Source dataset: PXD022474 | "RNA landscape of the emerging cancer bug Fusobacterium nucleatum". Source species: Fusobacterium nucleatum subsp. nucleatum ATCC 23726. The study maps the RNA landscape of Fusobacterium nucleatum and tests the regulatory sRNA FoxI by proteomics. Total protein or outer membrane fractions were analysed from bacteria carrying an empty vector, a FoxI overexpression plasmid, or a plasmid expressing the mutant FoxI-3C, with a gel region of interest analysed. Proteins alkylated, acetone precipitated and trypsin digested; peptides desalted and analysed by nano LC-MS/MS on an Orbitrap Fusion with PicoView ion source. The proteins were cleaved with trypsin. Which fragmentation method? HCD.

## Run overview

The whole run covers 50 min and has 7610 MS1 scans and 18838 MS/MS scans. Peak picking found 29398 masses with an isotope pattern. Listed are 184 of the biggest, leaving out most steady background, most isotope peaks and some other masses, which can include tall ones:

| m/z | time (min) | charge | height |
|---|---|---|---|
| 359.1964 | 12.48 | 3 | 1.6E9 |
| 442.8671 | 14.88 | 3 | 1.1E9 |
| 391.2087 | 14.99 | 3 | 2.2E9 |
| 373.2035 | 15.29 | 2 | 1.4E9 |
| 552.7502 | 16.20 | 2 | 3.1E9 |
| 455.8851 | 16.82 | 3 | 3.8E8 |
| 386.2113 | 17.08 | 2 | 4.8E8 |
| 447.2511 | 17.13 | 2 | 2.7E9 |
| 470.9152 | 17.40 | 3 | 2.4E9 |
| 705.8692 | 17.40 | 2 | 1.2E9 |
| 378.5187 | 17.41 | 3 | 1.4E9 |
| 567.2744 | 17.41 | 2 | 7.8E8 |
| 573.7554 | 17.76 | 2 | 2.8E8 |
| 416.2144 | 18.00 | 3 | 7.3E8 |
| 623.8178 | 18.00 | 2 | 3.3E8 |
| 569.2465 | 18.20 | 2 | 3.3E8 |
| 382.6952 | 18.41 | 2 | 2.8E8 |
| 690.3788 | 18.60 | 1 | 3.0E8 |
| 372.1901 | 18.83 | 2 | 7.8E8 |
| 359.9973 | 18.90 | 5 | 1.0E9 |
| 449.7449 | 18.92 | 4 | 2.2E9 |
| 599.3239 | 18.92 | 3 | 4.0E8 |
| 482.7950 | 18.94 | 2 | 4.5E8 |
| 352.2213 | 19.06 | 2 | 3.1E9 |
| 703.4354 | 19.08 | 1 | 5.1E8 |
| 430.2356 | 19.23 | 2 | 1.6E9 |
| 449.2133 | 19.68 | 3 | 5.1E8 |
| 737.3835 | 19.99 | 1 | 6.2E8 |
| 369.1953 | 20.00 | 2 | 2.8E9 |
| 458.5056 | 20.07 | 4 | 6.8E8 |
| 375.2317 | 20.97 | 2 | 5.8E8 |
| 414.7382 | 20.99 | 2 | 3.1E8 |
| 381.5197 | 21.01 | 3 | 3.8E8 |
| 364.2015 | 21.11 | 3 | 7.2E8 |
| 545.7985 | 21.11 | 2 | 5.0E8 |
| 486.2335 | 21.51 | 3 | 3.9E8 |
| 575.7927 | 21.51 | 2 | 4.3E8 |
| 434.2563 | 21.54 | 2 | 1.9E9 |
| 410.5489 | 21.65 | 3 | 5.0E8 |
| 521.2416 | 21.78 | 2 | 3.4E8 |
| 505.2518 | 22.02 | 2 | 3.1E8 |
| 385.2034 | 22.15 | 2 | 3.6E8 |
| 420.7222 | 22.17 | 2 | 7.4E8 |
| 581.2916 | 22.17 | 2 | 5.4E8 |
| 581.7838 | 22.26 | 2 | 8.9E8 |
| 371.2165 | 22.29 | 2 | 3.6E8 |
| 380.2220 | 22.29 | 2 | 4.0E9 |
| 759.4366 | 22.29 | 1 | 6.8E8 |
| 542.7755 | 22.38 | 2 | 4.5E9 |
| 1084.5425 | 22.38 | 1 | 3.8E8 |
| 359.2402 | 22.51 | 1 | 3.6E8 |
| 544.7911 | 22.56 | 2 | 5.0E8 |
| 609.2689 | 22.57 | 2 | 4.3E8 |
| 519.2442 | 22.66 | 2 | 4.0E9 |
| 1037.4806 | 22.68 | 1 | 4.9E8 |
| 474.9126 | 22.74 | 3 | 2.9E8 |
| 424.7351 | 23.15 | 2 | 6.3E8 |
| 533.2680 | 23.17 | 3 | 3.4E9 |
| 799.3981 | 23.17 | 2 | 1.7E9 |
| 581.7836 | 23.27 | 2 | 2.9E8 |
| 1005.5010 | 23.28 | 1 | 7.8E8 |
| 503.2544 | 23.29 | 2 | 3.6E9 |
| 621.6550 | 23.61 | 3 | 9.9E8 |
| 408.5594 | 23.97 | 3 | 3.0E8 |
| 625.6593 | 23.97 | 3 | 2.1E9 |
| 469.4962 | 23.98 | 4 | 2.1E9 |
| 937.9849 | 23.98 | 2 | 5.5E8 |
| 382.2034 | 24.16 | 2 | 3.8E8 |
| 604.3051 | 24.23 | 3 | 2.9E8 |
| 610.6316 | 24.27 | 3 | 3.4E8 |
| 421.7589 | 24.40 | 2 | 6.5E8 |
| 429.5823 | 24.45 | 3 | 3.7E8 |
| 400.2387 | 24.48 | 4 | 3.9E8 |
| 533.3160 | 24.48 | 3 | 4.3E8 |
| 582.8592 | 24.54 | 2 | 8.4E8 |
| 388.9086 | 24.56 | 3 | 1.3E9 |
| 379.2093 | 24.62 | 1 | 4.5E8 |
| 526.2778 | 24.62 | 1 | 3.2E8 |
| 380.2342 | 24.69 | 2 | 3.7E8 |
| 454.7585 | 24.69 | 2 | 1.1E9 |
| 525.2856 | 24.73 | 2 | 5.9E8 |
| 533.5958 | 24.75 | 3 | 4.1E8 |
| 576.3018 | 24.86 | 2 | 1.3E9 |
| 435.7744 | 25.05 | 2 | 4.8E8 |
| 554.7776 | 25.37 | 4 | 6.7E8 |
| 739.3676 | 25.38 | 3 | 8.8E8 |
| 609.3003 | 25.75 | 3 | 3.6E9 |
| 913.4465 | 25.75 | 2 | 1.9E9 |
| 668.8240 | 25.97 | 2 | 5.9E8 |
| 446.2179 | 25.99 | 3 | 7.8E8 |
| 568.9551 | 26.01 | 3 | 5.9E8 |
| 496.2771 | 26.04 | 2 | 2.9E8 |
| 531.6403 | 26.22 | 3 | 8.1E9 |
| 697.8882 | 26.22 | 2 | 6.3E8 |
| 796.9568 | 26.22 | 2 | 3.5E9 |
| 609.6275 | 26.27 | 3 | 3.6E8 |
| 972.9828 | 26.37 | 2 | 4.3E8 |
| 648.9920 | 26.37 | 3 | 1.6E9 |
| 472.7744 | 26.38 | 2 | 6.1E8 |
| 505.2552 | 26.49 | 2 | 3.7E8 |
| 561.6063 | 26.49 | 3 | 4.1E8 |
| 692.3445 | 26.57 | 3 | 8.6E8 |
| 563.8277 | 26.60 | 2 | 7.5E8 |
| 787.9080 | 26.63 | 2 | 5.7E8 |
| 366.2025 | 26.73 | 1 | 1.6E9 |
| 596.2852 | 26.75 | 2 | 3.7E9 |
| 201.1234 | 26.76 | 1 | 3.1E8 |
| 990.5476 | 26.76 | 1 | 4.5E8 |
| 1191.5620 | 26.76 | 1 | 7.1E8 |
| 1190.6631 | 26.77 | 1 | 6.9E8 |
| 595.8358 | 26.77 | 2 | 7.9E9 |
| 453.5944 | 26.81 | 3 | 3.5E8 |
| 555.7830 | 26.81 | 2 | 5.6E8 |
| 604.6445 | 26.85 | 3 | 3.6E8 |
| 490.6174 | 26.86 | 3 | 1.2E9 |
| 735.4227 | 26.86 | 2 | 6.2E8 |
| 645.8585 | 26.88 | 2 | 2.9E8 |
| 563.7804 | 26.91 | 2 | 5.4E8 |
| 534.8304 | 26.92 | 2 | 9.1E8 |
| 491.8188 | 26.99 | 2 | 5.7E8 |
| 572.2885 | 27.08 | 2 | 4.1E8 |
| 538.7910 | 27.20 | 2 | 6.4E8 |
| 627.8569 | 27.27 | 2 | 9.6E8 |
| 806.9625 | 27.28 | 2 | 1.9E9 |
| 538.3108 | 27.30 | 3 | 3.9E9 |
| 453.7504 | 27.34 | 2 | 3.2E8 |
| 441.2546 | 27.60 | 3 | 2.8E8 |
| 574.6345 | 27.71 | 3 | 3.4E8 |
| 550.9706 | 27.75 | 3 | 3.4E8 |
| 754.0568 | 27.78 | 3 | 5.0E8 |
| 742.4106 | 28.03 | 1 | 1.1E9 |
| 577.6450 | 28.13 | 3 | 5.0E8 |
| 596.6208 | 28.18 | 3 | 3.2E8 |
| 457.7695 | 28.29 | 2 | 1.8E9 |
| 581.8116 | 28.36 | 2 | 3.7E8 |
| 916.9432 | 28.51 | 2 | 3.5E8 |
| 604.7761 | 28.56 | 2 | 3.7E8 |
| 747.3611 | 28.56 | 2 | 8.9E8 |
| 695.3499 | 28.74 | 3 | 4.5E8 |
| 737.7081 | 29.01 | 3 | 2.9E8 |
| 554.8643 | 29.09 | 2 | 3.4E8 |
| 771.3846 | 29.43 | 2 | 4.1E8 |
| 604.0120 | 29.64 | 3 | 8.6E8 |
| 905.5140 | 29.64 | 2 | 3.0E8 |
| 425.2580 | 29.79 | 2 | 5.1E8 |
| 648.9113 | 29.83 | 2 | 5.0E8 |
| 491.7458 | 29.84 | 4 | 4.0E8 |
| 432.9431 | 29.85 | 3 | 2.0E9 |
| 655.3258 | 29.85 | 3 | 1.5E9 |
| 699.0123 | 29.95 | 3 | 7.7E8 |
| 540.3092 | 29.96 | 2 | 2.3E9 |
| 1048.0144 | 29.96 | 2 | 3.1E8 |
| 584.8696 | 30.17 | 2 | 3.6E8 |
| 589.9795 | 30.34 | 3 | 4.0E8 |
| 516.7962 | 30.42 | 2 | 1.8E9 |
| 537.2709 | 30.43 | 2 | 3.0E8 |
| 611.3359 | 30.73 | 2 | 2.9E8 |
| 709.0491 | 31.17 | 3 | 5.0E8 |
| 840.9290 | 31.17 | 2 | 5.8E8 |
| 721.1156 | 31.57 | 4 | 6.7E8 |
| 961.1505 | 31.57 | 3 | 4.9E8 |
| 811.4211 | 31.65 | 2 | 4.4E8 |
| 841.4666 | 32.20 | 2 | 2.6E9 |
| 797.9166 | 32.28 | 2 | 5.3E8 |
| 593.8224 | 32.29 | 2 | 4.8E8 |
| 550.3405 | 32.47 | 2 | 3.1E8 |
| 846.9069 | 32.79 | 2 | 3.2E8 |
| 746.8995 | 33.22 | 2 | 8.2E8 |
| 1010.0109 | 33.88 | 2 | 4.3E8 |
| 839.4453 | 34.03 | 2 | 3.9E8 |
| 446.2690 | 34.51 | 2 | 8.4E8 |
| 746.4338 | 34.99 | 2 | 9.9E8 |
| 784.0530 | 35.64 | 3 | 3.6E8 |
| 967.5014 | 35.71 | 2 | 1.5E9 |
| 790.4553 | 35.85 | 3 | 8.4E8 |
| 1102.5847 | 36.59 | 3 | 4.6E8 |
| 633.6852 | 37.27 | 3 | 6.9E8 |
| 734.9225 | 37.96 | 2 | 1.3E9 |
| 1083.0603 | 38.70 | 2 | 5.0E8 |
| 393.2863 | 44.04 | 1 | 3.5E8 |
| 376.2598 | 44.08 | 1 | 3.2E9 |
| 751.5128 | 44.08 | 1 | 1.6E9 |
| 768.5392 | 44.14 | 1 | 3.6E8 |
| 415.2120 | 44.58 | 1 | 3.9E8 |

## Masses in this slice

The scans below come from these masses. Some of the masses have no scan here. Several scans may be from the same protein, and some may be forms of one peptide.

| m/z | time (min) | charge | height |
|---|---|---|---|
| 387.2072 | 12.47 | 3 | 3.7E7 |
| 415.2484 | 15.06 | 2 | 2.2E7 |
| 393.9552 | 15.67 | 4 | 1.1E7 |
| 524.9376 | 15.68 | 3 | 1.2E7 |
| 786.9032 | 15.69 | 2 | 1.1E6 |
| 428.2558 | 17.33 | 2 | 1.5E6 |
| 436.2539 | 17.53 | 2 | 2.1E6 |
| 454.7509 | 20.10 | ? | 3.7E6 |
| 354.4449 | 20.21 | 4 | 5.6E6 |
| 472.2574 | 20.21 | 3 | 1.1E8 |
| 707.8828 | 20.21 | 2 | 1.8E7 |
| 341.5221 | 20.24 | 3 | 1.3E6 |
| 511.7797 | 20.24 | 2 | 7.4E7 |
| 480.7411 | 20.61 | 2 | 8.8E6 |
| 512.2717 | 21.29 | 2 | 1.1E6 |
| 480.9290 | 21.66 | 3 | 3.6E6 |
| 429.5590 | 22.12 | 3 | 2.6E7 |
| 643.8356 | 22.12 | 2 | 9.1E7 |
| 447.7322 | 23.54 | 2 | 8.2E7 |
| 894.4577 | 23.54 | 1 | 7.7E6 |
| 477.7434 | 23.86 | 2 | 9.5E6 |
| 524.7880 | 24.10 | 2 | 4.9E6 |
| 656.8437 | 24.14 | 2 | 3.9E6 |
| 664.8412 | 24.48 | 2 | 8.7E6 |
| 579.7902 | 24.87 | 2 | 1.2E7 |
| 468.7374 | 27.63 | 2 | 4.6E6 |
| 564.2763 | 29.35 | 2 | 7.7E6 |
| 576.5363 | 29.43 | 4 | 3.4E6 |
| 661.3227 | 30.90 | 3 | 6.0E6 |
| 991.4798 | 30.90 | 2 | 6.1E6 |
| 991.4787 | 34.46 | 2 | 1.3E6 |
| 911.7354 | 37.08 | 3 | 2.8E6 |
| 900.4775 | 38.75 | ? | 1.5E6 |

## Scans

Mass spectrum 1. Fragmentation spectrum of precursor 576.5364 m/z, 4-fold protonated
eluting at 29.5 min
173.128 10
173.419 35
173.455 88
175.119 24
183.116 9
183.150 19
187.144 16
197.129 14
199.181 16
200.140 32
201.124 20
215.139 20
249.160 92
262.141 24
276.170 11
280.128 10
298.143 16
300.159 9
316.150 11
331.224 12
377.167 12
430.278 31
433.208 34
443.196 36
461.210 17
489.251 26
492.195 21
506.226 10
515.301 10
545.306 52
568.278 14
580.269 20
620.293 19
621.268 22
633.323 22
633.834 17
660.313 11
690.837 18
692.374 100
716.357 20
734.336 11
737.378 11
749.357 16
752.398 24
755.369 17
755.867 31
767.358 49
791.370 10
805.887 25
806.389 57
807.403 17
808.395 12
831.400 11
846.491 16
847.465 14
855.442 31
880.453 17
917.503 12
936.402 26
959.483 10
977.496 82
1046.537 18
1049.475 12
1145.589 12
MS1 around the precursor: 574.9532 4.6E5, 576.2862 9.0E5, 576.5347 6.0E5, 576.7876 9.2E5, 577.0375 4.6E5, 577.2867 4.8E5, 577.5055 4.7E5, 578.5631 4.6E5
What each peak is: 262.141 y2+ +DK | 377.167 y3+ +D | 492.195 y4+ +D | 620.293 y5+ +K | 767.358 y6+ +F | 880.453 y7+ +I | 977.496 y8+ +P | 489.251 y8++ | 749.357 y6-H2O+ | 959.483 y8-H2O+ | 461.210 b4-H2O+ | 249.160 a2+ | 298.143 int. LSD-H2O | 316.150 int. LSD | 506.226 int. FKDD
Best candidate: YLSDLTDKM(ox)ELPIFKDDDK picked at isotope +1
Posterior probability: 90%

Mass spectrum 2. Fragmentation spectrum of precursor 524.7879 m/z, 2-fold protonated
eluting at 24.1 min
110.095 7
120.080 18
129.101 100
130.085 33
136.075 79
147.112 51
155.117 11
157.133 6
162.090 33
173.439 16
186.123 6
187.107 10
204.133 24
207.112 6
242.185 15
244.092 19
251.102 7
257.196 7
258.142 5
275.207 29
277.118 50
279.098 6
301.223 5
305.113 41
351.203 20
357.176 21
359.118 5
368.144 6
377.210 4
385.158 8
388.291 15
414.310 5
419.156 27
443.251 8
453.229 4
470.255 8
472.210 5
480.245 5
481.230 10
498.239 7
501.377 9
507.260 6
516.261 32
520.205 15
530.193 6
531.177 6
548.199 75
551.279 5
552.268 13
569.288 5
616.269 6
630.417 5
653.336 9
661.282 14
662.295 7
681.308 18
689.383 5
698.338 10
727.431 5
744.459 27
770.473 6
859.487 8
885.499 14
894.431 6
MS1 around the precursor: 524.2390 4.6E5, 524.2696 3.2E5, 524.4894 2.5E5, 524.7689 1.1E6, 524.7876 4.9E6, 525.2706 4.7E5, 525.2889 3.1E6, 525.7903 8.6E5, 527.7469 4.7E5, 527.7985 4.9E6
What each peak is: 147.112 y1+ +K | 275.207 y2+ +K | 388.291 y3+ +L | 501.377 y4+ +I | 630.417 y5+ +E | 744.459 y6+ +N | 859.487 y7+ +D | 305.113 b2+ +(+26)-YD | 419.156 b3+ +N | 548.199 b4+ +E | 661.282 b5+ +I | 129.101 y1-H2O+ | 130.085 y1-NH3+ | 257.196 y2-H2O+ | 727.431 y6-NH3+ | 530.193 b4-H2O+ | 531.177 b4-NH3+ | 162.090 a1+ | 277.118 a2+ | 520.205 a4+ | 242.185 int. LK | 244.092 int. NE | 357.176 int. NEI | 359.118 int. DNE | 136.075 imm Y
Best candidate: (+26)-YDNEILKK
Posterior probability: 90%

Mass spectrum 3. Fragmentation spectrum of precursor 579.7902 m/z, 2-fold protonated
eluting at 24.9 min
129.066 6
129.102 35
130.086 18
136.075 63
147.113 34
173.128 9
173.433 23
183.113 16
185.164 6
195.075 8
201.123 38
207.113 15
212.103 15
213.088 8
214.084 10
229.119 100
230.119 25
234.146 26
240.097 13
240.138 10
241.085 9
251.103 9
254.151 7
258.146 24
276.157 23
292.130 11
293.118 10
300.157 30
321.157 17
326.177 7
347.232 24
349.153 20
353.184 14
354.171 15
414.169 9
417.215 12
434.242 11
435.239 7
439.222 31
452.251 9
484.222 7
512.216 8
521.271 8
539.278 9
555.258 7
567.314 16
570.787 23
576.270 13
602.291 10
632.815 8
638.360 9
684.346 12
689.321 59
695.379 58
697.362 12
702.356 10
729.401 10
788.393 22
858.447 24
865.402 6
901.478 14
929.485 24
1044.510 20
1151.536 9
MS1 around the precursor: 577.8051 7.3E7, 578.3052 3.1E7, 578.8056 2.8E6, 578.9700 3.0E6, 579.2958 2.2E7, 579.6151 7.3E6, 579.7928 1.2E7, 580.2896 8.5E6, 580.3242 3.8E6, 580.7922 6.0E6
What each peak is: 147.113 y1+ +K | 276.157 y2+ +E | 439.222 y3+ +Y | 602.291 y4+ +Y | 689.321 y5+ +S | 788.393 y6+ +V | 901.478 y7+ +L | 129.102 y1-H2O+ | 130.086 y1-NH3+ | 258.146 y2-H2O+ | 240.097 b2-H2O+ | 241.085 b2-NH3+ | 353.184 b3-H2O+ | 354.171 b3-NH3+ | 452.251 b4-H2O+ | 539.278 b5-H2O+ | 702.356 b6-H2O+ | 865.402 b7-H2O+ | 230.119 a2+ | 570.787 precursor-H2O++ | 414.169 int. SYY | 136.075 imm Y
Best candidate: QELVSYYEK
Posterior probability: 99%
Probable second peptide in the scan: IDAYGAGYISK, 2+, precursor 579.30. Ions: 229.119 b2+ | 234.146 y2+ | 300.157 b3+ | 347.232 y3+ | 638.360 y6+ | 695.379 y7+ | 858.447 y8+ | 929.485 y9+ | 1044.510 y10+

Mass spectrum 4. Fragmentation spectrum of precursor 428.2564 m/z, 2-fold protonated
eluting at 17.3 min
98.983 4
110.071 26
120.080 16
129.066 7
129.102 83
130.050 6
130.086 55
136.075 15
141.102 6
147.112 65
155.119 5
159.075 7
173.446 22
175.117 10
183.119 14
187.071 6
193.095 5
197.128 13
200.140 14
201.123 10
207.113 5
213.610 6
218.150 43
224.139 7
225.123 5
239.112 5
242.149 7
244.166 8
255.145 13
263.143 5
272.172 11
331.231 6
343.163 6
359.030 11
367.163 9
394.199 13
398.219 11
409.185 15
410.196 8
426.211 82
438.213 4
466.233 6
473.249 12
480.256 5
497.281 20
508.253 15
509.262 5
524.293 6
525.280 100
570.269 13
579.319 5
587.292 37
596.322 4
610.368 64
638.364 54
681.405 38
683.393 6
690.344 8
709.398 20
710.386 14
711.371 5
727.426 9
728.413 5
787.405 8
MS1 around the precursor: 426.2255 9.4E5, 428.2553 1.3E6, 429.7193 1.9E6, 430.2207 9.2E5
What each peak is: 147.112 y1+ +K | 218.150 y2+ +A | 331.231 y3+ +I | 426.211 b3+ +(+26)-RNE | 525.280 b4+ +V | 263.143 b4++ | 638.364 b5+ +I | 709.398 b6+ +A | 129.102 y1-H2O+ | 130.086 y1-NH3+ | 200.140 y2-H2O+ | 201.123 y2-NH3+ | 409.185 b3-NH3+ | 508.253 b4-NH3+ | 398.219 a3+ | 497.281 a4+ | 610.368 a5+ | 681.405 a6+ | 343.163 int. NEV
Best candidate: (+26)-RNEVIAK
Posterior probability: 85%

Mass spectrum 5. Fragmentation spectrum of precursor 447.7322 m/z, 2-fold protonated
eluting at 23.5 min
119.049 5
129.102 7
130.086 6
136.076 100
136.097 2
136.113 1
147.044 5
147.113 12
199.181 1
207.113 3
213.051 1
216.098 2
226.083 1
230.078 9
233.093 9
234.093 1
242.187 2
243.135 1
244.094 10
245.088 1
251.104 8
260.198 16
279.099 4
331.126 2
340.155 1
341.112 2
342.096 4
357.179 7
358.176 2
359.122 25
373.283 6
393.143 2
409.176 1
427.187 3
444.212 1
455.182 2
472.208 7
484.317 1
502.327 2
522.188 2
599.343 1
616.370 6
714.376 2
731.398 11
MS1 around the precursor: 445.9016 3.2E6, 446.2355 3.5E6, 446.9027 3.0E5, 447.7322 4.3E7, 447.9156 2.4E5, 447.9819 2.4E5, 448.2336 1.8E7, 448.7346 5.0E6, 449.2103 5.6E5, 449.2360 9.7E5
What each peak is: 147.113 y1+ +K | 260.198 y2+ +L | 373.283 y3+ +I | 502.327 y4+ +E | 616.370 y5+ +N | 731.398 y6+ +D | 279.099 b2+ +YD | 393.143 b3+ +N | 522.188 b4+ +E | 129.102 y1-H2O+ | 130.086 y1-NH3+ | 242.187 y2-H2O+ | 484.317 y4-H2O+ | 599.343 y5-NH3+ | 714.376 y6-NH3+ | 251.104 a2+ | 216.098 int. NE-CO | 226.083 int. NE-H2O | 230.078 int. DN | 243.135 int. EI | 244.094 int. NE | 341.112 int. DNE-H2O | 357.179 int. NEI | 359.122 int. DNE | 472.208 int. DNEI | 136.076 imm Y
Best candidate: YDNEILK
Posterior probability: 99%

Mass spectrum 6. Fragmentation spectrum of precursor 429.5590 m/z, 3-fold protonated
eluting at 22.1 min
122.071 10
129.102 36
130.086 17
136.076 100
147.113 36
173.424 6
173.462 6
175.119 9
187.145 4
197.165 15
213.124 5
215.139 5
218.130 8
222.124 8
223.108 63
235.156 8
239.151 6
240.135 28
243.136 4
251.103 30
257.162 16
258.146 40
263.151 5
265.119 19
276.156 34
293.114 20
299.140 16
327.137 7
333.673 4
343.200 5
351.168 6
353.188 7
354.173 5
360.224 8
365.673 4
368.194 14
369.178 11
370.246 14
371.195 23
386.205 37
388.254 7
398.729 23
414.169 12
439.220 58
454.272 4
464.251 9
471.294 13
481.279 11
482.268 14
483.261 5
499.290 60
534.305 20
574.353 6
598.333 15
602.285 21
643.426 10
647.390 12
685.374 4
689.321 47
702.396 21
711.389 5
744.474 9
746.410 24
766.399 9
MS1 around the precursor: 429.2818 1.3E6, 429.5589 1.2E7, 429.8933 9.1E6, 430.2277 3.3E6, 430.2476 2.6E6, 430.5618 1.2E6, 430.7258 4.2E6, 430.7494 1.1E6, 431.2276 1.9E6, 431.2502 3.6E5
Relative to scan 3, this peptide measures about 128.09 Da heavier. Shared peaks include scan 3's y1+, y2+, y3+, y4+ and y5+.
What each peak is: 147.113 y1+ +K | 276.156 y2+ +E | 439.220 y3+ +Y | 602.285 y4+ +Y | 689.321 y5+ +S | 257.162 b2+ +KQ | 386.205 b3+ +E | 499.290 b4+ +L | 343.200 b6++ +VS | 129.102 y1-H2O+ | 130.086 y1-NH3+ | 258.146 y2-H2O+ | 239.151 b2-H2O+ | 240.135 b2-NH3+ | 368.194 b3-H2O+ | 369.178 b3-NH3+ | 481.279 b4-H2O+ | 471.294 a4+ | 215.139 int. EL-CO | 223.108 int. SY-CO | 243.136 int. EL | 251.103 int. SY | 265.119 int. YE-CO | 293.114 int. YE | 299.140 int. YY-CO | 327.137 int. YY | 371.195 int. QEL | 414.169 int. SYY | 136.076 imm Y
Best candidate: KQELVSYYEK
Posterior probability: 99%

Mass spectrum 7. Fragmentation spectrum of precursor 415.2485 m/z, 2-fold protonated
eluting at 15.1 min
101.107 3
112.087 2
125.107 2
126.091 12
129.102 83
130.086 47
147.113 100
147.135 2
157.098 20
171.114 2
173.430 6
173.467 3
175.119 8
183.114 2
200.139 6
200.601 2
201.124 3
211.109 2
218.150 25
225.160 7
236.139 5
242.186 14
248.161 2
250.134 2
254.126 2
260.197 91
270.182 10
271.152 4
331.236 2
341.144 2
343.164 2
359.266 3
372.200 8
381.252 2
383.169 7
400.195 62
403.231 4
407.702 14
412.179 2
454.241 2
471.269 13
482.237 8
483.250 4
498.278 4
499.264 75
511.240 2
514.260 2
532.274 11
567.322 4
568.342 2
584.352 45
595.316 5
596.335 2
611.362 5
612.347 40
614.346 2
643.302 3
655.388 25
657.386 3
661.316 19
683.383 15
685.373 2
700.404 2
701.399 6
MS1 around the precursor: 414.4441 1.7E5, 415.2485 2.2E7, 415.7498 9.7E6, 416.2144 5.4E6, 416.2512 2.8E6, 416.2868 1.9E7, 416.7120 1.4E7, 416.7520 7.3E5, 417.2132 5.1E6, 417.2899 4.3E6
Against scan 4, this peptide measures about 26.02 Da lighter. The peaks in common include scan 4's y1+, y2+ and y3+. Shifted by that mass, divided by the ion's charge: scan 4's b3+ to 400.195, b4+ to 499.264, b4++ to 250.134, b5+ to 612.347, b6+ to 683.383.
What each peak is: 147.113 y1+ +K | 218.150 y2+ +A | 331.236 y3+ +I | 271.152 b2+ +RN | 400.195 b3+ +E | 499.264 b4+ +V | 250.134 b4++ | 612.347 b5+ +I | 683.383 b6+ +A | 129.102 y1-H2O+ | 130.086 y1-NH3+ | 200.139 y2-H2O+ | 201.124 y2-NH3+ | 254.126 b2-NH3+ | 383.169 b3-NH3+ | 482.237 b4-NH3+ | 595.316 b5-NH3+ | 372.200 a3+ | 471.269 a4+ | 584.352 a5+ | 655.388 a6+ | 343.164 int. NEV | 101.107 imm K | 112.087 imm R-NH3
Best candidate: RNEVIAK
Posterior probability: 98%

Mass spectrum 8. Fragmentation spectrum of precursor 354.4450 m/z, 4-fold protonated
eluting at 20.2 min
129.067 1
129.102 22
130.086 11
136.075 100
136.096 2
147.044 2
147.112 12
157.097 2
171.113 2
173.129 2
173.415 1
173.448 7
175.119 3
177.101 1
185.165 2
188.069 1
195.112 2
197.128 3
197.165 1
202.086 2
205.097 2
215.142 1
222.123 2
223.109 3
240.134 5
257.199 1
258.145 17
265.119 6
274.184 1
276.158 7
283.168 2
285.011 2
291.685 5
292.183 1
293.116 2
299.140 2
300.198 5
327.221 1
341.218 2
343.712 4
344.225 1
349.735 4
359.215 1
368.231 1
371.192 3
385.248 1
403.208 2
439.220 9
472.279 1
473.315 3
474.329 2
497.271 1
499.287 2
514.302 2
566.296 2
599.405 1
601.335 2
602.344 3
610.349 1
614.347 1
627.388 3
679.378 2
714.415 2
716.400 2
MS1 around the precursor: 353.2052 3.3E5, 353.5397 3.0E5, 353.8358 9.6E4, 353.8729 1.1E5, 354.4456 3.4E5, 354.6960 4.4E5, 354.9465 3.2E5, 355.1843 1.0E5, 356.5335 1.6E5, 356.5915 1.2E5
Compared with scan 6, the neutral mass is about 128.10 Da heavier. Recurring here: that scan's y1+, y2+ and y3+. Moved by the same mass: that scan's b3+ to 514.302 (b4+ here), b4+ to 627.388 (b5+ here).
What each peak is: 147.112 y1+ +K | 276.158 y2+ +E | 439.220 y3+ +Y | 257.199 b2+ +KK | 129.102 b2++ | 514.302 b4+ +QE | 627.388 b5+ +L | 130.086 y1-NH3+ | 258.145 y2-H2O+ | 368.231 b3-NH3+ | 497.271 b4-NH3+ | 265.119 int. YE-CO | 293.116 int. YE | 136.075 imm Y
Best candidate: KKQELVSYYEK
Posterior probability: 98%

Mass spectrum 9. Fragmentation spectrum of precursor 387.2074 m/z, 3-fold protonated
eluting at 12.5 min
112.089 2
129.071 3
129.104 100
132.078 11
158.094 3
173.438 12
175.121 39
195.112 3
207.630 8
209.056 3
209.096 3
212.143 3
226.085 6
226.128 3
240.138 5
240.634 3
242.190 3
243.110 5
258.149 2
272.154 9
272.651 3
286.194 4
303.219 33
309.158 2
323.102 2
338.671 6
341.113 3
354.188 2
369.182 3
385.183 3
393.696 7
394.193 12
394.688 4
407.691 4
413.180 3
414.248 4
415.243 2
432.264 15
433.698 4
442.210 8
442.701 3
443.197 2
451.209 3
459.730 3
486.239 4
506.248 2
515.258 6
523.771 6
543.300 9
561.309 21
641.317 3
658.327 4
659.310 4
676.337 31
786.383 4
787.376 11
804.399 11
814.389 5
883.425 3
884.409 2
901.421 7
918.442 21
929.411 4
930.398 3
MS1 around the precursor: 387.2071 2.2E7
What each peak is: 175.121 y1+ +R | 303.219 y2+ +K | 432.264 y3+ +E | 561.309 y4+ +E | 676.337 y5+ +D | 338.671 y5++ | 804.399 y6+ +Q | 918.442 y7+ +N | 459.730 y7++ | 523.771 y8++ +K | 242.190 b2+ +LK | 158.094 y1-NH3+ | 286.194 y2-NH3+ | 414.248 y3-H2O+ | 415.243 y3-NH3+ | 207.630 y3-H2O++ | 543.300 y4-H2O+ | 272.154 y4-H2O++ | 658.327 y5-H2O+ | 659.310 y5-NH3+ | 786.383 y6-H2O+ | 787.376 y6-NH3+ | 393.696 y6-H2O++ | 394.193 y6-NH3++ | 901.421 y7-NH3+ | 451.209 y7-NH3++ | 515.258 y8-NH3++ | 240.138 int. EK-H2O | 258.149 int. EK | 486.239 int. KNQD | 112.089 imm R-NH3
Best candidate: LKNQDEEKR
Posterior probability: 99%

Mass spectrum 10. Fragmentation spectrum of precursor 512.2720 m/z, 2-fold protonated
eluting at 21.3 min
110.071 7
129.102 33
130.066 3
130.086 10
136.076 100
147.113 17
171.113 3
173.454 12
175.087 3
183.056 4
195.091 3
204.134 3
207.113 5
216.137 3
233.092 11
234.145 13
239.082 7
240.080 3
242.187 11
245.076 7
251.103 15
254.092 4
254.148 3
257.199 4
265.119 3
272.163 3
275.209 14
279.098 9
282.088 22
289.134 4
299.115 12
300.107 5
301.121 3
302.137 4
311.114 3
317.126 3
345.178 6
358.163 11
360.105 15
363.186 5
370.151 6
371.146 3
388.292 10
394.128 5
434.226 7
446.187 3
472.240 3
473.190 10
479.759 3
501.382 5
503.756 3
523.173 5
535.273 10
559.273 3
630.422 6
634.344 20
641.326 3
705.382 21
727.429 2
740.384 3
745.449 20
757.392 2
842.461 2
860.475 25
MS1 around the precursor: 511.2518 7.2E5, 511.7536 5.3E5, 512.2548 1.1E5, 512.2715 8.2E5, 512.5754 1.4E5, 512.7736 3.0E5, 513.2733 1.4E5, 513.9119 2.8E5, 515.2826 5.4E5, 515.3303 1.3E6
Relative to scan 2, this peptide measures about 25.03 Da lighter. Recurring here: scan 2's y1+, y2+, y3+, y4+ and y5+. Shifted by that mass: that scan's b3+ to 394.128, b4+ to 523.173.
What each peak is: 147.113 y1+ +K | 275.209 y2+ +K | 388.292 y3+ +L | 501.382 y4+ +I | 630.422 y5+ +E | 745.449 y6+ +N(deam) | 860.475 y7+ +D | 279.098 b2+ +YD | 394.128 b3+ +N(deam) | 523.173 b4+ +E | 129.102 y1-H2O+ | 130.086 y1-NH3+ | 257.199 y2-H2O+ | 727.429 y6-H2O+ | 842.461 y7-H2O+ | 251.103 a2+ | 503.756 precursor-NH3++ | 242.187 int. LK | 245.076 int. N(deam)E | 358.163 int. N(deam)EI | 360.105 int. DN(deam)E | 473.190 int. DN(deam)EI | 136.076 imm Y
Best candidate: YDN(deam)EILKK
Posterior probability: 99%

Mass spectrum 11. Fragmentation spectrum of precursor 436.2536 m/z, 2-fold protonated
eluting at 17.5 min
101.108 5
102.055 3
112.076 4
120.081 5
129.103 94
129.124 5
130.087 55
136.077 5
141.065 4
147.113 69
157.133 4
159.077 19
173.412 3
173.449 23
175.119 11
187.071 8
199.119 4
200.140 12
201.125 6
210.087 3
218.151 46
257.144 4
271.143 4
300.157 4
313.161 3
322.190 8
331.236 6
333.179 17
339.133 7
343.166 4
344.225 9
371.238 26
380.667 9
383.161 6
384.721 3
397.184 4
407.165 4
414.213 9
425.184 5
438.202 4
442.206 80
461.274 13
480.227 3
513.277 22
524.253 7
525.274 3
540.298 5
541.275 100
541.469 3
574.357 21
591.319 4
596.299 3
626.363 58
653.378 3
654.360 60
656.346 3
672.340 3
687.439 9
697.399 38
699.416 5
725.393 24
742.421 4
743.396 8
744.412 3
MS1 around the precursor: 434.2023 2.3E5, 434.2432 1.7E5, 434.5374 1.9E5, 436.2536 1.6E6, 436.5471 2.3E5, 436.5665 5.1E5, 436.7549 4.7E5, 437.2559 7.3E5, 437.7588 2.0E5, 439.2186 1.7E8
Against scan 7, this peptide measures about 42.01 Da heavier. Recurring here: scan 7's y1+, y2+ and y3+. Shifted by that mass, divided by the ion's charge: scan 7's b2+ to 313.161, b3+ to 442.206, b4+ to 541.275, b4++ to 271.143, b5+ to 654.360.
What each peak is: 147.113 y1+ +K | 218.151 y2+ +A | 331.236 y3+ +I | 199.119 b1+ +(ac)-R | 313.161 b2+ +N | 442.206 b3+ +E | 541.275 b4+ +V | 271.143 b4++ | 654.360 b5+ +I | 725.393 b6+ +A | 129.103 y1-H2O+ | 130.087 y1-NH3+ | 200.140 y2-H2O+ | 201.125 y2-NH3+ | 425.184 b3-NH3+ | 524.253 b4-NH3+ | 414.213 a3+ | 513.277 a4+ | 626.363 a5+ | 697.399 a6+ | 101.108 imm K | 102.055 imm E
Best candidate: (ac)-RNEVIAK
Posterior probability: 85%

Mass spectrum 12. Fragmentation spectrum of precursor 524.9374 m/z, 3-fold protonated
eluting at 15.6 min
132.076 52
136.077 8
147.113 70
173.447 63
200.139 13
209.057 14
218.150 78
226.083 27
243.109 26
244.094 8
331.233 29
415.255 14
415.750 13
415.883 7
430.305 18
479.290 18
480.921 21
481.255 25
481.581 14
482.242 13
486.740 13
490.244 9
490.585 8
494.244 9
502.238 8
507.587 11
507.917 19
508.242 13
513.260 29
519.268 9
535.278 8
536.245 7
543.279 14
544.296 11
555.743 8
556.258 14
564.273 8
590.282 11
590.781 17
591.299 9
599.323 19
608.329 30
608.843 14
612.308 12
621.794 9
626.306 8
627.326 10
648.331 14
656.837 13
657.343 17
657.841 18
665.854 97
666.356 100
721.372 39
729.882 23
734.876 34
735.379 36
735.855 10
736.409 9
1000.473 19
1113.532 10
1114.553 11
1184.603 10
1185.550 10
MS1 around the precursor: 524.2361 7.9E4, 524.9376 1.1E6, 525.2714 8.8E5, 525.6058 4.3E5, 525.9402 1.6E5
Against scan 7, this peptide measures about 743.31 Da heavier. Shared peaks include scan 7's y1+, y2+ and y3+. Shifted by that mass, divided by the ion's charge: that scan's b4++ to 621.794 (b10++ here).
What each peak is: 147.113 y1+ +K | 218.150 y2+ +A | 331.233 y3+ +I | 430.305 y4+ +V | 415.255 y7++ +RNE | 479.290 y8++ +K | 608.329 y10++ +EE | 665.854 y11++ +D | 729.882 y12++ +Q | 243.109 b2+ +NQ | 621.794 b10++ | 200.139 y2-H2O+ | 599.323 y10-H2O++ | 656.837 y11-H2O++ | 657.343 y11-NH3++ | 721.372 y12-NH3++ | 226.083 b2-NH3+ | 519.268 precursor-NH3+++ | 244.094 int. QD | 657.841 y11-NH3++ isotope | 666.356 y11++ isotope
Best candidate: NQDEEKRNEVIAK
Posterior probability: 99%

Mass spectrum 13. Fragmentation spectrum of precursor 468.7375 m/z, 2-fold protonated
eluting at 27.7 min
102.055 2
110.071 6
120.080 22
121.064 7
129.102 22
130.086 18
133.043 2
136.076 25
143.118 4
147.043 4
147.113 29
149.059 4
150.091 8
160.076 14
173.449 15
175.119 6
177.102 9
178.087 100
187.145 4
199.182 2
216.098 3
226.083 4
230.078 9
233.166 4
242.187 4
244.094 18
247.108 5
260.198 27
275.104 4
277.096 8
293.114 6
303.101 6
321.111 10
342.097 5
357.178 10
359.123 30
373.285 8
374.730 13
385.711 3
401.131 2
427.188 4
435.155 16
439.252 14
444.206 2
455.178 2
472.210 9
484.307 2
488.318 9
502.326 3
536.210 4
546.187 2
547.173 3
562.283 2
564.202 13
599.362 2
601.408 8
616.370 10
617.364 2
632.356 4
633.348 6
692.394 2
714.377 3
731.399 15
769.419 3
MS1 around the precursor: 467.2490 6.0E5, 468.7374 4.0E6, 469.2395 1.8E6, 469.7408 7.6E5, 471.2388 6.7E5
Against scan 5, the neutral mass is about 42.01 Da heavier. Shared peaks include that scan's y1+, y2+, y3+, y4+, y5+ and y6+. Moved by the same mass: scan 5's b2+ to 321.111, b3+ to 435.155, b4+ to 564.202.
What each peak is: 147.113 y1+ +K | 260.198 y2+ +L | 373.285 y3+ +I | 502.326 y4+ +E | 616.370 y5+ +N | 731.399 y6+ +D | 321.111 b2+ +(ac)-YD | 435.155 b3+ +N | 564.202 b4+ +E | 129.102 y1-H2O+ | 130.086 y1-NH3+ | 242.187 y2-H2O+ | 714.377 y6-NH3+ | 303.101 b2-H2O+ | 546.187 b4-H2O+ | 547.173 b4-NH3+ | 178.087 a1+ | 293.114 a2+ | 216.098 int. NE-CO | 226.083 int. NE-H2O | 230.078 int. DN | 244.094 int. NE | 357.178 int. NEI | 359.123 int. DNE | 472.210 int. DNEI | 102.055 imm E | 136.076 imm Y
Best candidate: (ac)-YDNEILK
Posterior probability: 90%

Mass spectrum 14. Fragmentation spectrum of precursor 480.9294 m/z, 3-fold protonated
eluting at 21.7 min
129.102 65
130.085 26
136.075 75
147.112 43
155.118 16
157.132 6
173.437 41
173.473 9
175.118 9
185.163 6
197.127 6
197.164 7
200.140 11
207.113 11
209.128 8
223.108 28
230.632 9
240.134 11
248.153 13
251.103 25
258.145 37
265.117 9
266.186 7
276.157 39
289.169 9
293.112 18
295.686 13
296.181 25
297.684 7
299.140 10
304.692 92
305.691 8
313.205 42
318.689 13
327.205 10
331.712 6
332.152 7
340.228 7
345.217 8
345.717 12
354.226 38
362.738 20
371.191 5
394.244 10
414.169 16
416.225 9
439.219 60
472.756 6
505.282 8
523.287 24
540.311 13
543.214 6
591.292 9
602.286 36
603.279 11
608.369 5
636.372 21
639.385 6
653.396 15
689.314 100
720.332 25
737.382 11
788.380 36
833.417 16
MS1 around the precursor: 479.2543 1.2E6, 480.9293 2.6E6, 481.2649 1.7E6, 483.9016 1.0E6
Relative to scan 8, the neutral mass is about 26.02 Da heavier. The peaks in common include that scan's y1+, y2+ and y3+. Shifted by that mass: that scan's b4+ to 540.311, b5+ to 653.396.
What each peak is: 147.112 y1+ +K | 276.157 y2+ +E | 439.219 y3+ +Y | 602.286 y4+ +Y | 689.314 y5+ +S | 788.380 y6+ +V | 155.118 b1+ +(+26)-K | 540.311 b4+ +KQE | 653.396 b5+ +L | 327.205 b5++ | 129.102 y1-H2O+ | 130.085 y1-NH3+ | 258.145 y2-H2O+ | 266.186 b2-NH3+ | 394.244 b3-NH3+ | 523.287 b4-NH3+ | 636.372 b5-NH3+ | 318.689 b5-NH3++ | 223.108 int. SY-CO | 251.103 int. SY | 265.117 int. YE-CO | 293.112 int. YE | 371.191 int. QEL | 414.169 int. SYY | 136.075 imm Y
Best candidate: (+26)-KKQELVSYYEK
Posterior probability: 90%

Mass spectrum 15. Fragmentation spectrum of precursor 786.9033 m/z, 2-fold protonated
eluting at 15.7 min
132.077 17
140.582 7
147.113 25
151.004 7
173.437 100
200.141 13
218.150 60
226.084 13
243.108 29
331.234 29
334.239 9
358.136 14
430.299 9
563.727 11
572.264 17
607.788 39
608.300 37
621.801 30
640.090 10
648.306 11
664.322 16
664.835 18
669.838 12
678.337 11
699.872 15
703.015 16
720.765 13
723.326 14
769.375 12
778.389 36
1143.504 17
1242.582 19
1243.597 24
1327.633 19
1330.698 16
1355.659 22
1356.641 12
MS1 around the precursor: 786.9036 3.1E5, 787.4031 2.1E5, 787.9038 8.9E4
The same neutral mass as scan 12, at another charge and at about the same time. Recurring here: scan 12's b2+, b10++, y1+, y2+, y3+ and y4+.
What each peak is: 147.113 y1+ +K | 218.150 y2+ +A | 331.234 y3+ +I | 430.299 y4+ +V | 1330.698 y11+ | 243.108 b2+ +NQ | 358.136 b3+ +D | 1143.504 b9+ | 572.264 b9++ | 1242.582 b10+ +V | 621.801 b10++ | 1355.659 b11+ +I | 678.337 b11++ | 200.141 y2-H2O+ | 226.084 b2-NH3+ | 778.389 precursor-NH3++
Best candidate: NQDEEKRNEVIAK
Posterior probability: 99%

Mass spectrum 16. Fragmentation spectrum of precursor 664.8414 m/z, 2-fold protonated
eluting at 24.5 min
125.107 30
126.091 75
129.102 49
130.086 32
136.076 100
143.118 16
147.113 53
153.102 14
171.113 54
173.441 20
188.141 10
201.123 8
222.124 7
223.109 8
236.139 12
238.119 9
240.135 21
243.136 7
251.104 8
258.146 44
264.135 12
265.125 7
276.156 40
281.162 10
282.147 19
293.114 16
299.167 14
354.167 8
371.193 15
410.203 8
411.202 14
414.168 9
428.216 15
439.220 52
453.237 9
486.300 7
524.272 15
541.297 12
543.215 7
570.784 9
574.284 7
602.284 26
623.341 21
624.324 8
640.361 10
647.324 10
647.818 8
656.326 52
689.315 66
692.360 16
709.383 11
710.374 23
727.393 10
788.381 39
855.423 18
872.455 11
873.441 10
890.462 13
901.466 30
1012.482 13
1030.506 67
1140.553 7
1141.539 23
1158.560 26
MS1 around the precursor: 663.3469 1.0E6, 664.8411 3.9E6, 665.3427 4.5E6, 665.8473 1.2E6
Compared with scan 6, this peptide measures about 42.01 Da heavier. Shared peaks include scan 6's y1+, y2+, y3+, y4+ and y5+. Moved by the same mass: that scan's b2+ to 299.167, b3+ to 428.216, b4+ to 541.297.
What each peak is: 147.113 y1+ +K | 276.156 y2+ +E | 439.220 y3+ +Y | 602.284 y4+ +Y | 689.315 y5+ +S | 788.381 y6+ +V | 901.466 y7+ +L | 1030.506 y8+ +E | 1158.560 y9+ +Q | 171.113 b1+ +(ac)-K | 299.167 b2+ +Q | 428.216 b3+ +E | 541.297 b4+ +L | 640.361 b5+ +V | 727.393 b6+ +S | 890.462 b7+ +Y | 129.102 y1-H2O+ | 130.086 y1-NH3+ | 258.146 y2-H2O+ | 1012.482 y8-H2O+ | 1140.553 y9-H2O+ | 1141.539 y9-NH3+ | 570.784 y9-H2O++ | 281.162 b2-H2O+ | 282.147 b2-NH3+ | 410.203 b3-H2O+ | 524.272 b4-NH3+ | 623.341 b5-NH3+ | 709.383 b6-H2O+ | 710.374 b6-NH3+ | 872.455 b7-H2O+ | 873.441 b7-NH3+ | 143.118 a1+ | 656.326 precursor-NH3++ | 223.109 int. SY-CO | 243.136 int. EL | 251.104 int. SY | 293.114 int. YE | 371.193 int. QEL | 414.168 int. SYY | 136.076 imm Y
Best candidate: (ac)-KQELVSYYEK
Posterior probability: 90%

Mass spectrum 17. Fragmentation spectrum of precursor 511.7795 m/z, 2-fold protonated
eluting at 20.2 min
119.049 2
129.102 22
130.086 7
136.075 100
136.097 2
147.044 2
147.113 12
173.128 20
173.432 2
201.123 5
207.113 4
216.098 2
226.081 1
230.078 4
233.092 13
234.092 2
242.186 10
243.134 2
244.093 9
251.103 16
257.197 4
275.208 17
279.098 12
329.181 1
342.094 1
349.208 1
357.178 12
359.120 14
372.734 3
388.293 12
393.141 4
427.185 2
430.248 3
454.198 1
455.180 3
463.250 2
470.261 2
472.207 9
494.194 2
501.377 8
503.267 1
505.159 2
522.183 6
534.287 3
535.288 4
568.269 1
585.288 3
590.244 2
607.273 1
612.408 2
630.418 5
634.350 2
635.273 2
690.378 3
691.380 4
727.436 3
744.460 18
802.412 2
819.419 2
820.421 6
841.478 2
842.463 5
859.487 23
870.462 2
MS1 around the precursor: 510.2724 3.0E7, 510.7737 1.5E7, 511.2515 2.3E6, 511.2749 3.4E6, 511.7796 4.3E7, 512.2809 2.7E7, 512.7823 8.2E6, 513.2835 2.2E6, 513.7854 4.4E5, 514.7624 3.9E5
Compared with scan 10, the neutral mass is about 0.99 Da lighter. Recurring here: that scan's b2+, y1+, y2+, y3+, y4+ and y5+. Shifted by that mass: scan 10's b3+ to 393.141, b4+ to 522.183, y6+ to 744.460, y7+ to 859.487.
What each peak is: 147.113 y1+ +K | 275.208 y2+ +K | 388.293 y3+ +L | 501.377 y4+ +I | 630.418 y5+ +E | 744.460 y6+ +N | 372.734 y6++ | 859.487 y7+ +D | 430.248 y7++ | 279.098 b2+ +YD | 393.141 b3+ +N | 522.183 b4+ +E | 635.273 b5+ +I | 129.102 y1-H2O+ | 130.086 y1-NH3+ | 257.197 y2-H2O+ | 612.408 y5-H2O+ | 727.436 y6-NH3+ | 841.478 y7-H2O+ | 842.463 y7-NH3+ | 505.159 b4-NH3+ | 251.103 a2+ | 607.273 a5+ | 503.267 precursor-NH3++ | 216.098 int. NE-CO | 226.081 int. NE-H2O | 230.078 int. DN | 242.186 int. LK | 243.134 int. EI | 244.093 int. NE | 357.178 int. NEI | 359.120 int. DNE | 470.261 int. NEIL | 472.207 int. DNEI | 136.075 imm Y
Best candidate: YDNEILKK
Posterior probability: 99%
Probable second peptide in the scan: SLEGVANTTK, 2+, precursor 510.27. Ions: 201.123 b2+ | 349.208 y3+ | 463.250 y4+ | 534.287 y5+ | 690.378 y7+ | 819.419 y8+

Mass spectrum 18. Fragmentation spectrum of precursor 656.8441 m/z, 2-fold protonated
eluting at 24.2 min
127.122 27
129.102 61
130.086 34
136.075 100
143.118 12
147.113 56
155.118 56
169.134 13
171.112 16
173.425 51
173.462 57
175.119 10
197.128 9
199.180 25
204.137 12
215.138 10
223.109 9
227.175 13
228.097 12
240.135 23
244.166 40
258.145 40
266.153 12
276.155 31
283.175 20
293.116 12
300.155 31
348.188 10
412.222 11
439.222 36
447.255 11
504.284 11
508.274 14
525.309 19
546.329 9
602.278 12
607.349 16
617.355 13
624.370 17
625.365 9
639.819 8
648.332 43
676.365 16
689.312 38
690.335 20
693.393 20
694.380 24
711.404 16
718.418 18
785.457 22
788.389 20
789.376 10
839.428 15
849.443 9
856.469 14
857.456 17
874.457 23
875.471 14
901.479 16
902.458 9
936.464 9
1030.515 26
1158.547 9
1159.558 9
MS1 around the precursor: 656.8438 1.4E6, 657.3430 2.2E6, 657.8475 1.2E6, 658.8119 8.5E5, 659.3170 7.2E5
Against scan 6, the neutral mass is about 26.02 Da heavier. Recurring here: that scan's y1+, y2+, y3+, y4+ and y5+. Moved by the same mass: that scan's b2+ to 283.175, b3+ to 412.222, b4+ to 525.309.
What each peak is: 147.113 y1+ +K | 276.155 y2+ +E | 439.222 y3+ +Y | 602.278 y4+ +Y | 689.312 y5+ +S | 788.389 y6+ +V | 901.479 y7+ +L | 1030.515 y8+ +E | 1158.547 y9+ +Q | 155.118 b1+ +(+26)-K | 283.175 b2+ +Q | 412.222 b3+ +E | 525.309 b4+ +L | 624.370 b5+ +V | 711.404 b6+ +S | 874.457 b7+ +Y | 129.102 y1-H2O+ | 130.086 y1-NH3+ | 258.145 y2-H2O+ | 266.153 b2-NH3+ | 508.274 b4-NH3+ | 607.349 b5-NH3+ | 693.393 b6-H2O+ | 694.380 b6-NH3+ | 856.469 b7-H2O+ | 857.456 b7-NH3+ | 127.122 a1+ | 648.332 precursor-NH3++ | 293.116 int. YE | 136.075 imm Y | 1159.558 y9+ isotope
Best candidate: (+26)-KQELVSYYEK
Posterior probability: 90%

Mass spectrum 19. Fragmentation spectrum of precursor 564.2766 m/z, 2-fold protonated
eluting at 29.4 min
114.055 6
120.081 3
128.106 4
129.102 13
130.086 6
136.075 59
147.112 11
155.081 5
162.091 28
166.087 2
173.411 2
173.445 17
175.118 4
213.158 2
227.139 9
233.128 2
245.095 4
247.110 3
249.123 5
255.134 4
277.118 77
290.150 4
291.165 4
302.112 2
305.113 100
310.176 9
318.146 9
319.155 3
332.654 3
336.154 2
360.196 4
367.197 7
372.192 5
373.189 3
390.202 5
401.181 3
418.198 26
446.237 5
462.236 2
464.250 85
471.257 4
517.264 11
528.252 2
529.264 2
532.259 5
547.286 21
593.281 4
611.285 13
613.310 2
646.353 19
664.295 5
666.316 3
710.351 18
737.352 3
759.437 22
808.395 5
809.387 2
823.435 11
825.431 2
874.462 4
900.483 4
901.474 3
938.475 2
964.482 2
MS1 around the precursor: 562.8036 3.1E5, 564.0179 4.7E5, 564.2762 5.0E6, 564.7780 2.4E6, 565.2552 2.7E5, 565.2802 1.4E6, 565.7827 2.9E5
What each peak is: 147.112 y1+ +K | 310.176 y2+ +Y | 367.197 y3+ +G | 464.250 y4+ +P | 611.285 y5+ +M(ox) | 710.351 y6+ +V | 823.435 y7+ +I | 305.113 b2+ +(+26)-YD | 418.198 b3+ +I | 517.264 b4+ +V | 664.295 b5+ +M(ox) | 129.102 y1-H2O+ | 130.086 y1-NH3+ | 446.237 y4-H2O+ | 547.286 y5-CH4SO+ | 646.353 y6-CH4SO+ | 759.437 y7-CH4SO+ | 874.462 y8-CH4SO+ | 162.091 a1+ | 277.118 a2+ | 390.202 a3+ | 155.081 int. PG | 213.158 int. IV | 245.095 int. M(ox)P | 247.110 int. VM(ox) | 318.146 int. PGY | 360.196 int. IVM(ox) | 136.075 imm Y
Best candidate: (+26)-YDIVM(ox)PGYK
Posterior probability: 85%

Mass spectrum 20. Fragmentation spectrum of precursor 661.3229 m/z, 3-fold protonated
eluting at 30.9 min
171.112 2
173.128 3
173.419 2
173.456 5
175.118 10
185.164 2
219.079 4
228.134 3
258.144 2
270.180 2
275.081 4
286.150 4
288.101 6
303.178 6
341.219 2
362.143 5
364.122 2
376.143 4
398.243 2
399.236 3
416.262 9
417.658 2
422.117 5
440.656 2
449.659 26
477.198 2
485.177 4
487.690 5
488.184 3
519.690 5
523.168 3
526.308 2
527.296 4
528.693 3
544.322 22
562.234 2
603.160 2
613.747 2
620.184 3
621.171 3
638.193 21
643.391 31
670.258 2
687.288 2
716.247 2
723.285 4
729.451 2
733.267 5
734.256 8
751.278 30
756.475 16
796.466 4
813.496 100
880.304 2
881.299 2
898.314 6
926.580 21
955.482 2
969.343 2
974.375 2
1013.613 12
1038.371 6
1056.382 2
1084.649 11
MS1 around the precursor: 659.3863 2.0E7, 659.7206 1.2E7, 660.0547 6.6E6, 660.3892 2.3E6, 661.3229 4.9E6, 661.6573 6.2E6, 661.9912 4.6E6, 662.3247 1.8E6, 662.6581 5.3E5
What each peak is: 175.118 y1+ +R | 303.178 y2+ +Q | 416.262 y3+ +L | 544.322 y4+ +Q | 643.391 y5+ +V | 756.475 y6+ +L | 813.496 y7+ +G | 926.580 y8+ +I | 1013.613 y9+ +S | 1084.649 y10+ +A | 275.081 b2+ +C(cam)N | 422.117 b3+ +M(ox) | 523.168 b4+ +T | 638.193 b5+ +D | 751.278 b6+ +I | 898.314 b7+ +M(ox) | 969.343 b8+ +A | 1056.382 b9+ +S | 286.150 y2-NH3+ | 399.236 y3-NH3+ | 526.308 y4-H2O+ | 527.296 y4-NH3+ | 796.466 y7-NH3+ | 620.184 b5-H2O+ | 621.171 b5-NH3+ | 733.267 b6-H2O+ | 734.256 b6-NH3+ | 880.304 b7-H2O+ | 1038.371 b9-H2O+ | 723.285 a6+ | 171.112 int. IG | 219.079 int. M(ox)A | 228.134 int. VQ | 258.144 int. SIG | 270.180 int. GLV | 341.219 int. LVQ | 398.243 int. GLVQ
Best candidate: C(cam)NM(ox)TDIM(ox)ASIGLVQLQR
Posterior probability: 99%

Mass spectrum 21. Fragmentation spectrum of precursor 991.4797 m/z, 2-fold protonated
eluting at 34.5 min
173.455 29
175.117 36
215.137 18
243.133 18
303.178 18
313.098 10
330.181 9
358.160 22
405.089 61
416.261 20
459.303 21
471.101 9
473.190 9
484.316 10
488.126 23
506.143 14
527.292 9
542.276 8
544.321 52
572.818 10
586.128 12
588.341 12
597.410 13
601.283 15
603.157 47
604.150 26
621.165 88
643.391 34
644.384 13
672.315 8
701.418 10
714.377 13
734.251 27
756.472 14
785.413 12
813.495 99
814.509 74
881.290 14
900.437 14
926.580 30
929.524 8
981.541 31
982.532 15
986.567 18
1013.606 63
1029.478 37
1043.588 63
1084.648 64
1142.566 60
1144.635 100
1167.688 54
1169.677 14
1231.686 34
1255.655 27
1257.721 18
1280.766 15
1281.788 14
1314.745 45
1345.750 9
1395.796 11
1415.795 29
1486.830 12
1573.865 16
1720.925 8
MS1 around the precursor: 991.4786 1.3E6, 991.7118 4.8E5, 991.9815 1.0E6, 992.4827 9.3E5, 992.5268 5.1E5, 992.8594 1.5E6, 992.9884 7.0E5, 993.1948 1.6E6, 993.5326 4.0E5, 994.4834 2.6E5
Same neutral mass as scan 20, in a different charge state, but 4 min later. The peaks in common include that scan's y3+, y4+, y5+, y6+, y7+, y8+, y9+ and y10+.
What each peak is: 175.117 y1+ +R | 303.178 y2+ +Q | 416.261 y3+ +L | 544.321 y4+ +Q | 643.391 y5+ +V | 756.472 y6+ +L | 813.495 y7+ +G | 926.580 y8+ +I | 1013.606 y9+ +S | 1084.648 y10+ +A | 1231.686 y11+ +M(ox) | 527.292 y4-NH3+ | 1167.688 y11-CH4SO+ | 1280.766 y12-CH4SO+ | 1395.796 y13-CH4SO+ | 405.089 b3-NH3+ | 506.143 b4-NH3+ | 621.165 b5-NH3+ | 734.251 b6-NH3+ | 881.290 b7-NH3+
Best candidate: C(cam)NM(ox)TDIM(ox)ASIGLVQLQR
Posterior probability: 99%

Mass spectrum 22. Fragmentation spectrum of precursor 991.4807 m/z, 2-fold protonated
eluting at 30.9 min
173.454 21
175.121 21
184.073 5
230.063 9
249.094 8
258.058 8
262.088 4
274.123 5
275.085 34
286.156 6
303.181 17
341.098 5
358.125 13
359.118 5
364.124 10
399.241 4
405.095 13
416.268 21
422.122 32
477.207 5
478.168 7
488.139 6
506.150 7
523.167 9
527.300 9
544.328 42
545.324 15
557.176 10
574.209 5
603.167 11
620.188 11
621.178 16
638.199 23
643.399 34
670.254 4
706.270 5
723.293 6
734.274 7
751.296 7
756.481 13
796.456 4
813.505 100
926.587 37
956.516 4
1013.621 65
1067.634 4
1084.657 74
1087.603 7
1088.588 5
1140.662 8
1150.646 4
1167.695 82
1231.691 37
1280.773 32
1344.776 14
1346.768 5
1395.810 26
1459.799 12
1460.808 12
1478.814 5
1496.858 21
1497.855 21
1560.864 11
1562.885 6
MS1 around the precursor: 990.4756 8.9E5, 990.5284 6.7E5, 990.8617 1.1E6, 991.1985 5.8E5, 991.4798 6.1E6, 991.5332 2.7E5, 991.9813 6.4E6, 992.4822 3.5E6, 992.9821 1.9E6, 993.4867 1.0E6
The same neutral mass as scan 20, in a different charge state and at about the same time. The peaks in common include scan 20's y3+, y4+, y5+, y6+, y7+, y8+, y9+ and y10+.
What each peak is: 175.121 y1+ +R | 303.181 y2+ +Q | 416.268 y3+ +L | 544.328 y4+ +Q | 643.399 y5+ +V | 756.481 y6+ +L | 813.505 y7+ +G | 926.587 y8+ +I | 1013.621 y9+ +S | 1084.657 y10+ +A | 1231.691 y11+ +M(ox) | 1344.776 y12+ +I | 1459.799 y13+ +D | 1560.864 y14+ +T | 275.085 b2+ +C(cam)N | 422.122 b3+ +M(ox) | 523.167 b4+ +T | 638.199 b5+ +D | 751.296 b6+ +I | 286.156 y2-NH3+ | 399.241 y3-NH3+ | 527.300 y4-NH3+ | 1067.634 y10-NH3+ | 1167.695 y11-CH4SO+ | 1395.810 y13-CH4SO+ | 1496.858 y14-CH4SO+ | 258.058 b2-NH3+ | 358.125 b3-CH4SO+ | 405.095 b3-NH3+ | 506.150 b4-NH3+ | 620.188 b5-H2O+ | 621.178 b5-NH3+ | 723.293 a6+ | 249.094 int. M(ox)T | 262.088 int. NM(ox) | 364.124 int. M(ox)TD | 477.207 int. M(ox)TDI | 478.168 int. NM(ox)TD | 1460.808 y13+ isotope | 1497.855 y14-CH4SO+ isotope
Best candidate: C(cam)NM(ox)TDIM(ox)ASIGLVQLQR
Posterior probability: 99%

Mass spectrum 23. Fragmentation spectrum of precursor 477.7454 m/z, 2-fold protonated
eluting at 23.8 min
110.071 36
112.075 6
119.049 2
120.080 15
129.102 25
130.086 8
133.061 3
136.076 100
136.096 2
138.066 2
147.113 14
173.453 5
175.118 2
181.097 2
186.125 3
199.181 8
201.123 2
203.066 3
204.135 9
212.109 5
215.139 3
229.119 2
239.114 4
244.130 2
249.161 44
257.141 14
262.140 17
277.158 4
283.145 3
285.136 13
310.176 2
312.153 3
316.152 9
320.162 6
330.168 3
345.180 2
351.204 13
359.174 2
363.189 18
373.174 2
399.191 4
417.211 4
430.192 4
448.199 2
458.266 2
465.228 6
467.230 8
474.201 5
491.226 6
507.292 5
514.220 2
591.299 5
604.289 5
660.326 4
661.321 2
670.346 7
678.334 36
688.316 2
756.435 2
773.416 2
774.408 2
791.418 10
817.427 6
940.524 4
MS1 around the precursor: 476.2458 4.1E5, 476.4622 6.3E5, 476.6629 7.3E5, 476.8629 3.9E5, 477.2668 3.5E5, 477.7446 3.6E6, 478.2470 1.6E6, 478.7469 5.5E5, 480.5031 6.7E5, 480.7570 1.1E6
What each peak is: 147.113 y1+ +K | 262.140 y2+ +D | 363.189 y3+ +T | 591.299 y5+ +DL | 678.334 y6+ +S | 791.418 y7+ +L | 277.158 b2+ +YL | 129.102 y1-H2O+ | 130.086 y1-NH3+ | 244.130 y2-H2O+ | 345.180 y3-H2O+ | 458.266 y4-H2O+ | 660.326 y6-H2O+ | 249.161 a2+ | 201.123 int. LS | 203.066 int. SD | 215.139 int. LT | 229.119 int. DL | 316.152 int. LSD | 330.168 int. DLT | 136.076 imm Y
Best candidate: YLSDLTDK
Posterior probability: 90%

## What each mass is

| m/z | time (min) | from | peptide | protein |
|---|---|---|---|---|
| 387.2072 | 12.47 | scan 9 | LKNQDEEKR | DegT/DnrJ/EryC1/StrS aminotransferase family protein (D5RFH3) |
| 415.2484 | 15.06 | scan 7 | RNEVIAK | DegT/DnrJ/EryC1/StrS aminotransferase family protein (D5RFH3) |
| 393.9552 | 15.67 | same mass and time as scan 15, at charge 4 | NQDEEKRNEVIAK | DegT/DnrJ/EryC1/StrS aminotransferase family protein (D5RFH3) |
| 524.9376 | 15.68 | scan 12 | NQDEEKRNEVIAK | DegT/DnrJ/EryC1/StrS aminotransferase family protein (D5RFH3) |
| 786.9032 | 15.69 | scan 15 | NQDEEKRNEVIAK | DegT/DnrJ/EryC1/StrS aminotransferase family protein (D5RFH3) |
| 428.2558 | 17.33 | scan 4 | (+26)-RNEVIAK | DegT/DnrJ/EryC1/StrS aminotransferase family protein (D5RFH3) |
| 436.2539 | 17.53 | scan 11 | (ac)-RNEVIAK | DegT/DnrJ/EryC1/StrS aminotransferase family protein (D5RFH3) |
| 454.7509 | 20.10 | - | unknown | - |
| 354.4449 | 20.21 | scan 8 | KKQELVSYYEK | DegT/DnrJ/EryC1/StrS aminotransferase family protein (D5RFH3) |
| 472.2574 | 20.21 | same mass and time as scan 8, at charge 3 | KKQELVSYYEK | DegT/DnrJ/EryC1/StrS aminotransferase family protein (D5RFH3) |
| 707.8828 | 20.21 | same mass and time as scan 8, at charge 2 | KKQELVSYYEK | DegT/DnrJ/EryC1/StrS aminotransferase family protein (D5RFH3) |
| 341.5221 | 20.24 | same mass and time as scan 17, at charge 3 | YDNEILKK | DegT/DnrJ/EryC1/StrS aminotransferase family protein (D5RFH3) |
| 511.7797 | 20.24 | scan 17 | YDNEILKK | DegT/DnrJ/EryC1/StrS aminotransferase family protein (D5RFH3) |
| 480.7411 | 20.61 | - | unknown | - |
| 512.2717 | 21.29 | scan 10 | YDN(deam)EILKK | DegT/DnrJ/EryC1/StrS aminotransferase family protein (D5RFH3) |
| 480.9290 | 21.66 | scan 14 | (+26)-KKQELVSYYEK | DegT/DnrJ/EryC1/StrS aminotransferase family protein (D5RFH3) |
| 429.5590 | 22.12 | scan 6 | KQELVSYYEK | DegT/DnrJ/EryC1/StrS aminotransferase family protein (D5RFH3) |
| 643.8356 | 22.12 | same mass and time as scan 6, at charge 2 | KQELVSYYEK | DegT/DnrJ/EryC1/StrS aminotransferase family protein (D5RFH3) |
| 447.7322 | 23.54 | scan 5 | YDNEILK | DegT/DnrJ/EryC1/StrS aminotransferase family protein (D5RFH3) |
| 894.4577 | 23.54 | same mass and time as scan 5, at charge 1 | YDNEILK | DegT/DnrJ/EryC1/StrS aminotransferase family protein (D5RFH3) |
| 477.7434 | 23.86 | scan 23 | YLSDLTDK | DegT/DnrJ/EryC1/StrS aminotransferase family protein (D5RFH3) |
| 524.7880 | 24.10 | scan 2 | (+26)-YDNEILKK | DegT/DnrJ/EryC1/StrS aminotransferase family protein (D5RFH3) |
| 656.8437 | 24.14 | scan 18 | (+26)-KQELVSYYEK | DegT/DnrJ/EryC1/StrS aminotransferase family protein (D5RFH3) |
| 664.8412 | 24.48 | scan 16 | (ac)-KQELVSYYEK | DegT/DnrJ/EryC1/StrS aminotransferase family protein (D5RFH3) |
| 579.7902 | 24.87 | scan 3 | QELVSYYEK | DegT/DnrJ/EryC1/StrS aminotransferase family protein (D5RFH3) |
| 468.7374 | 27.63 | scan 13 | (ac)-YDNEILK | DegT/DnrJ/EryC1/StrS aminotransferase family protein (D5RFH3) |
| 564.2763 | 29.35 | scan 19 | (+26)-YDIVM(ox)PGYK | DegT/DnrJ/EryC1/StrS aminotransferase family protein (D5RFH3) |
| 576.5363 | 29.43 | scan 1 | YLSDLTDKM(ox)ELPIFKDDDK picked at isotope +1 | DegT/DnrJ/EryC1/StrS aminotransferase family protein (D5RFH3) |
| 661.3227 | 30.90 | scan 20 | C(cam)NM(ox)TDIM(ox)ASIGLVQLQR | DegT/DnrJ/EryC1/StrS aminotransferase family protein (D5RFH3) |
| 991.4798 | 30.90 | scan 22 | C(cam)NM(ox)TDIM(ox)ASIGLVQLQR | DegT/DnrJ/EryC1/StrS aminotransferase family protein (D5RFH3) |
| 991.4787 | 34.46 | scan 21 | C(cam)NM(ox)TDIM(ox)ASIGLVQLQR | DegT/DnrJ/EryC1/StrS aminotransferase family protein (D5RFH3) |
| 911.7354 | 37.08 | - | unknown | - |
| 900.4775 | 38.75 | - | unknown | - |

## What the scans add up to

- Scans 1, 2, 3, 4, 5, 6, 7, 8, 9, 10, 11, 12, 13, 14, 15, 16, 17, 18, 19, 20, 21, 22 and 23: 12 peptides of DegT/DnrJ/EryC1/StrS aminotransferase family protein (HMPREF0397_1958, D5RFH3). These scans cover residues 256-318 and 329-343 of its 409 residues.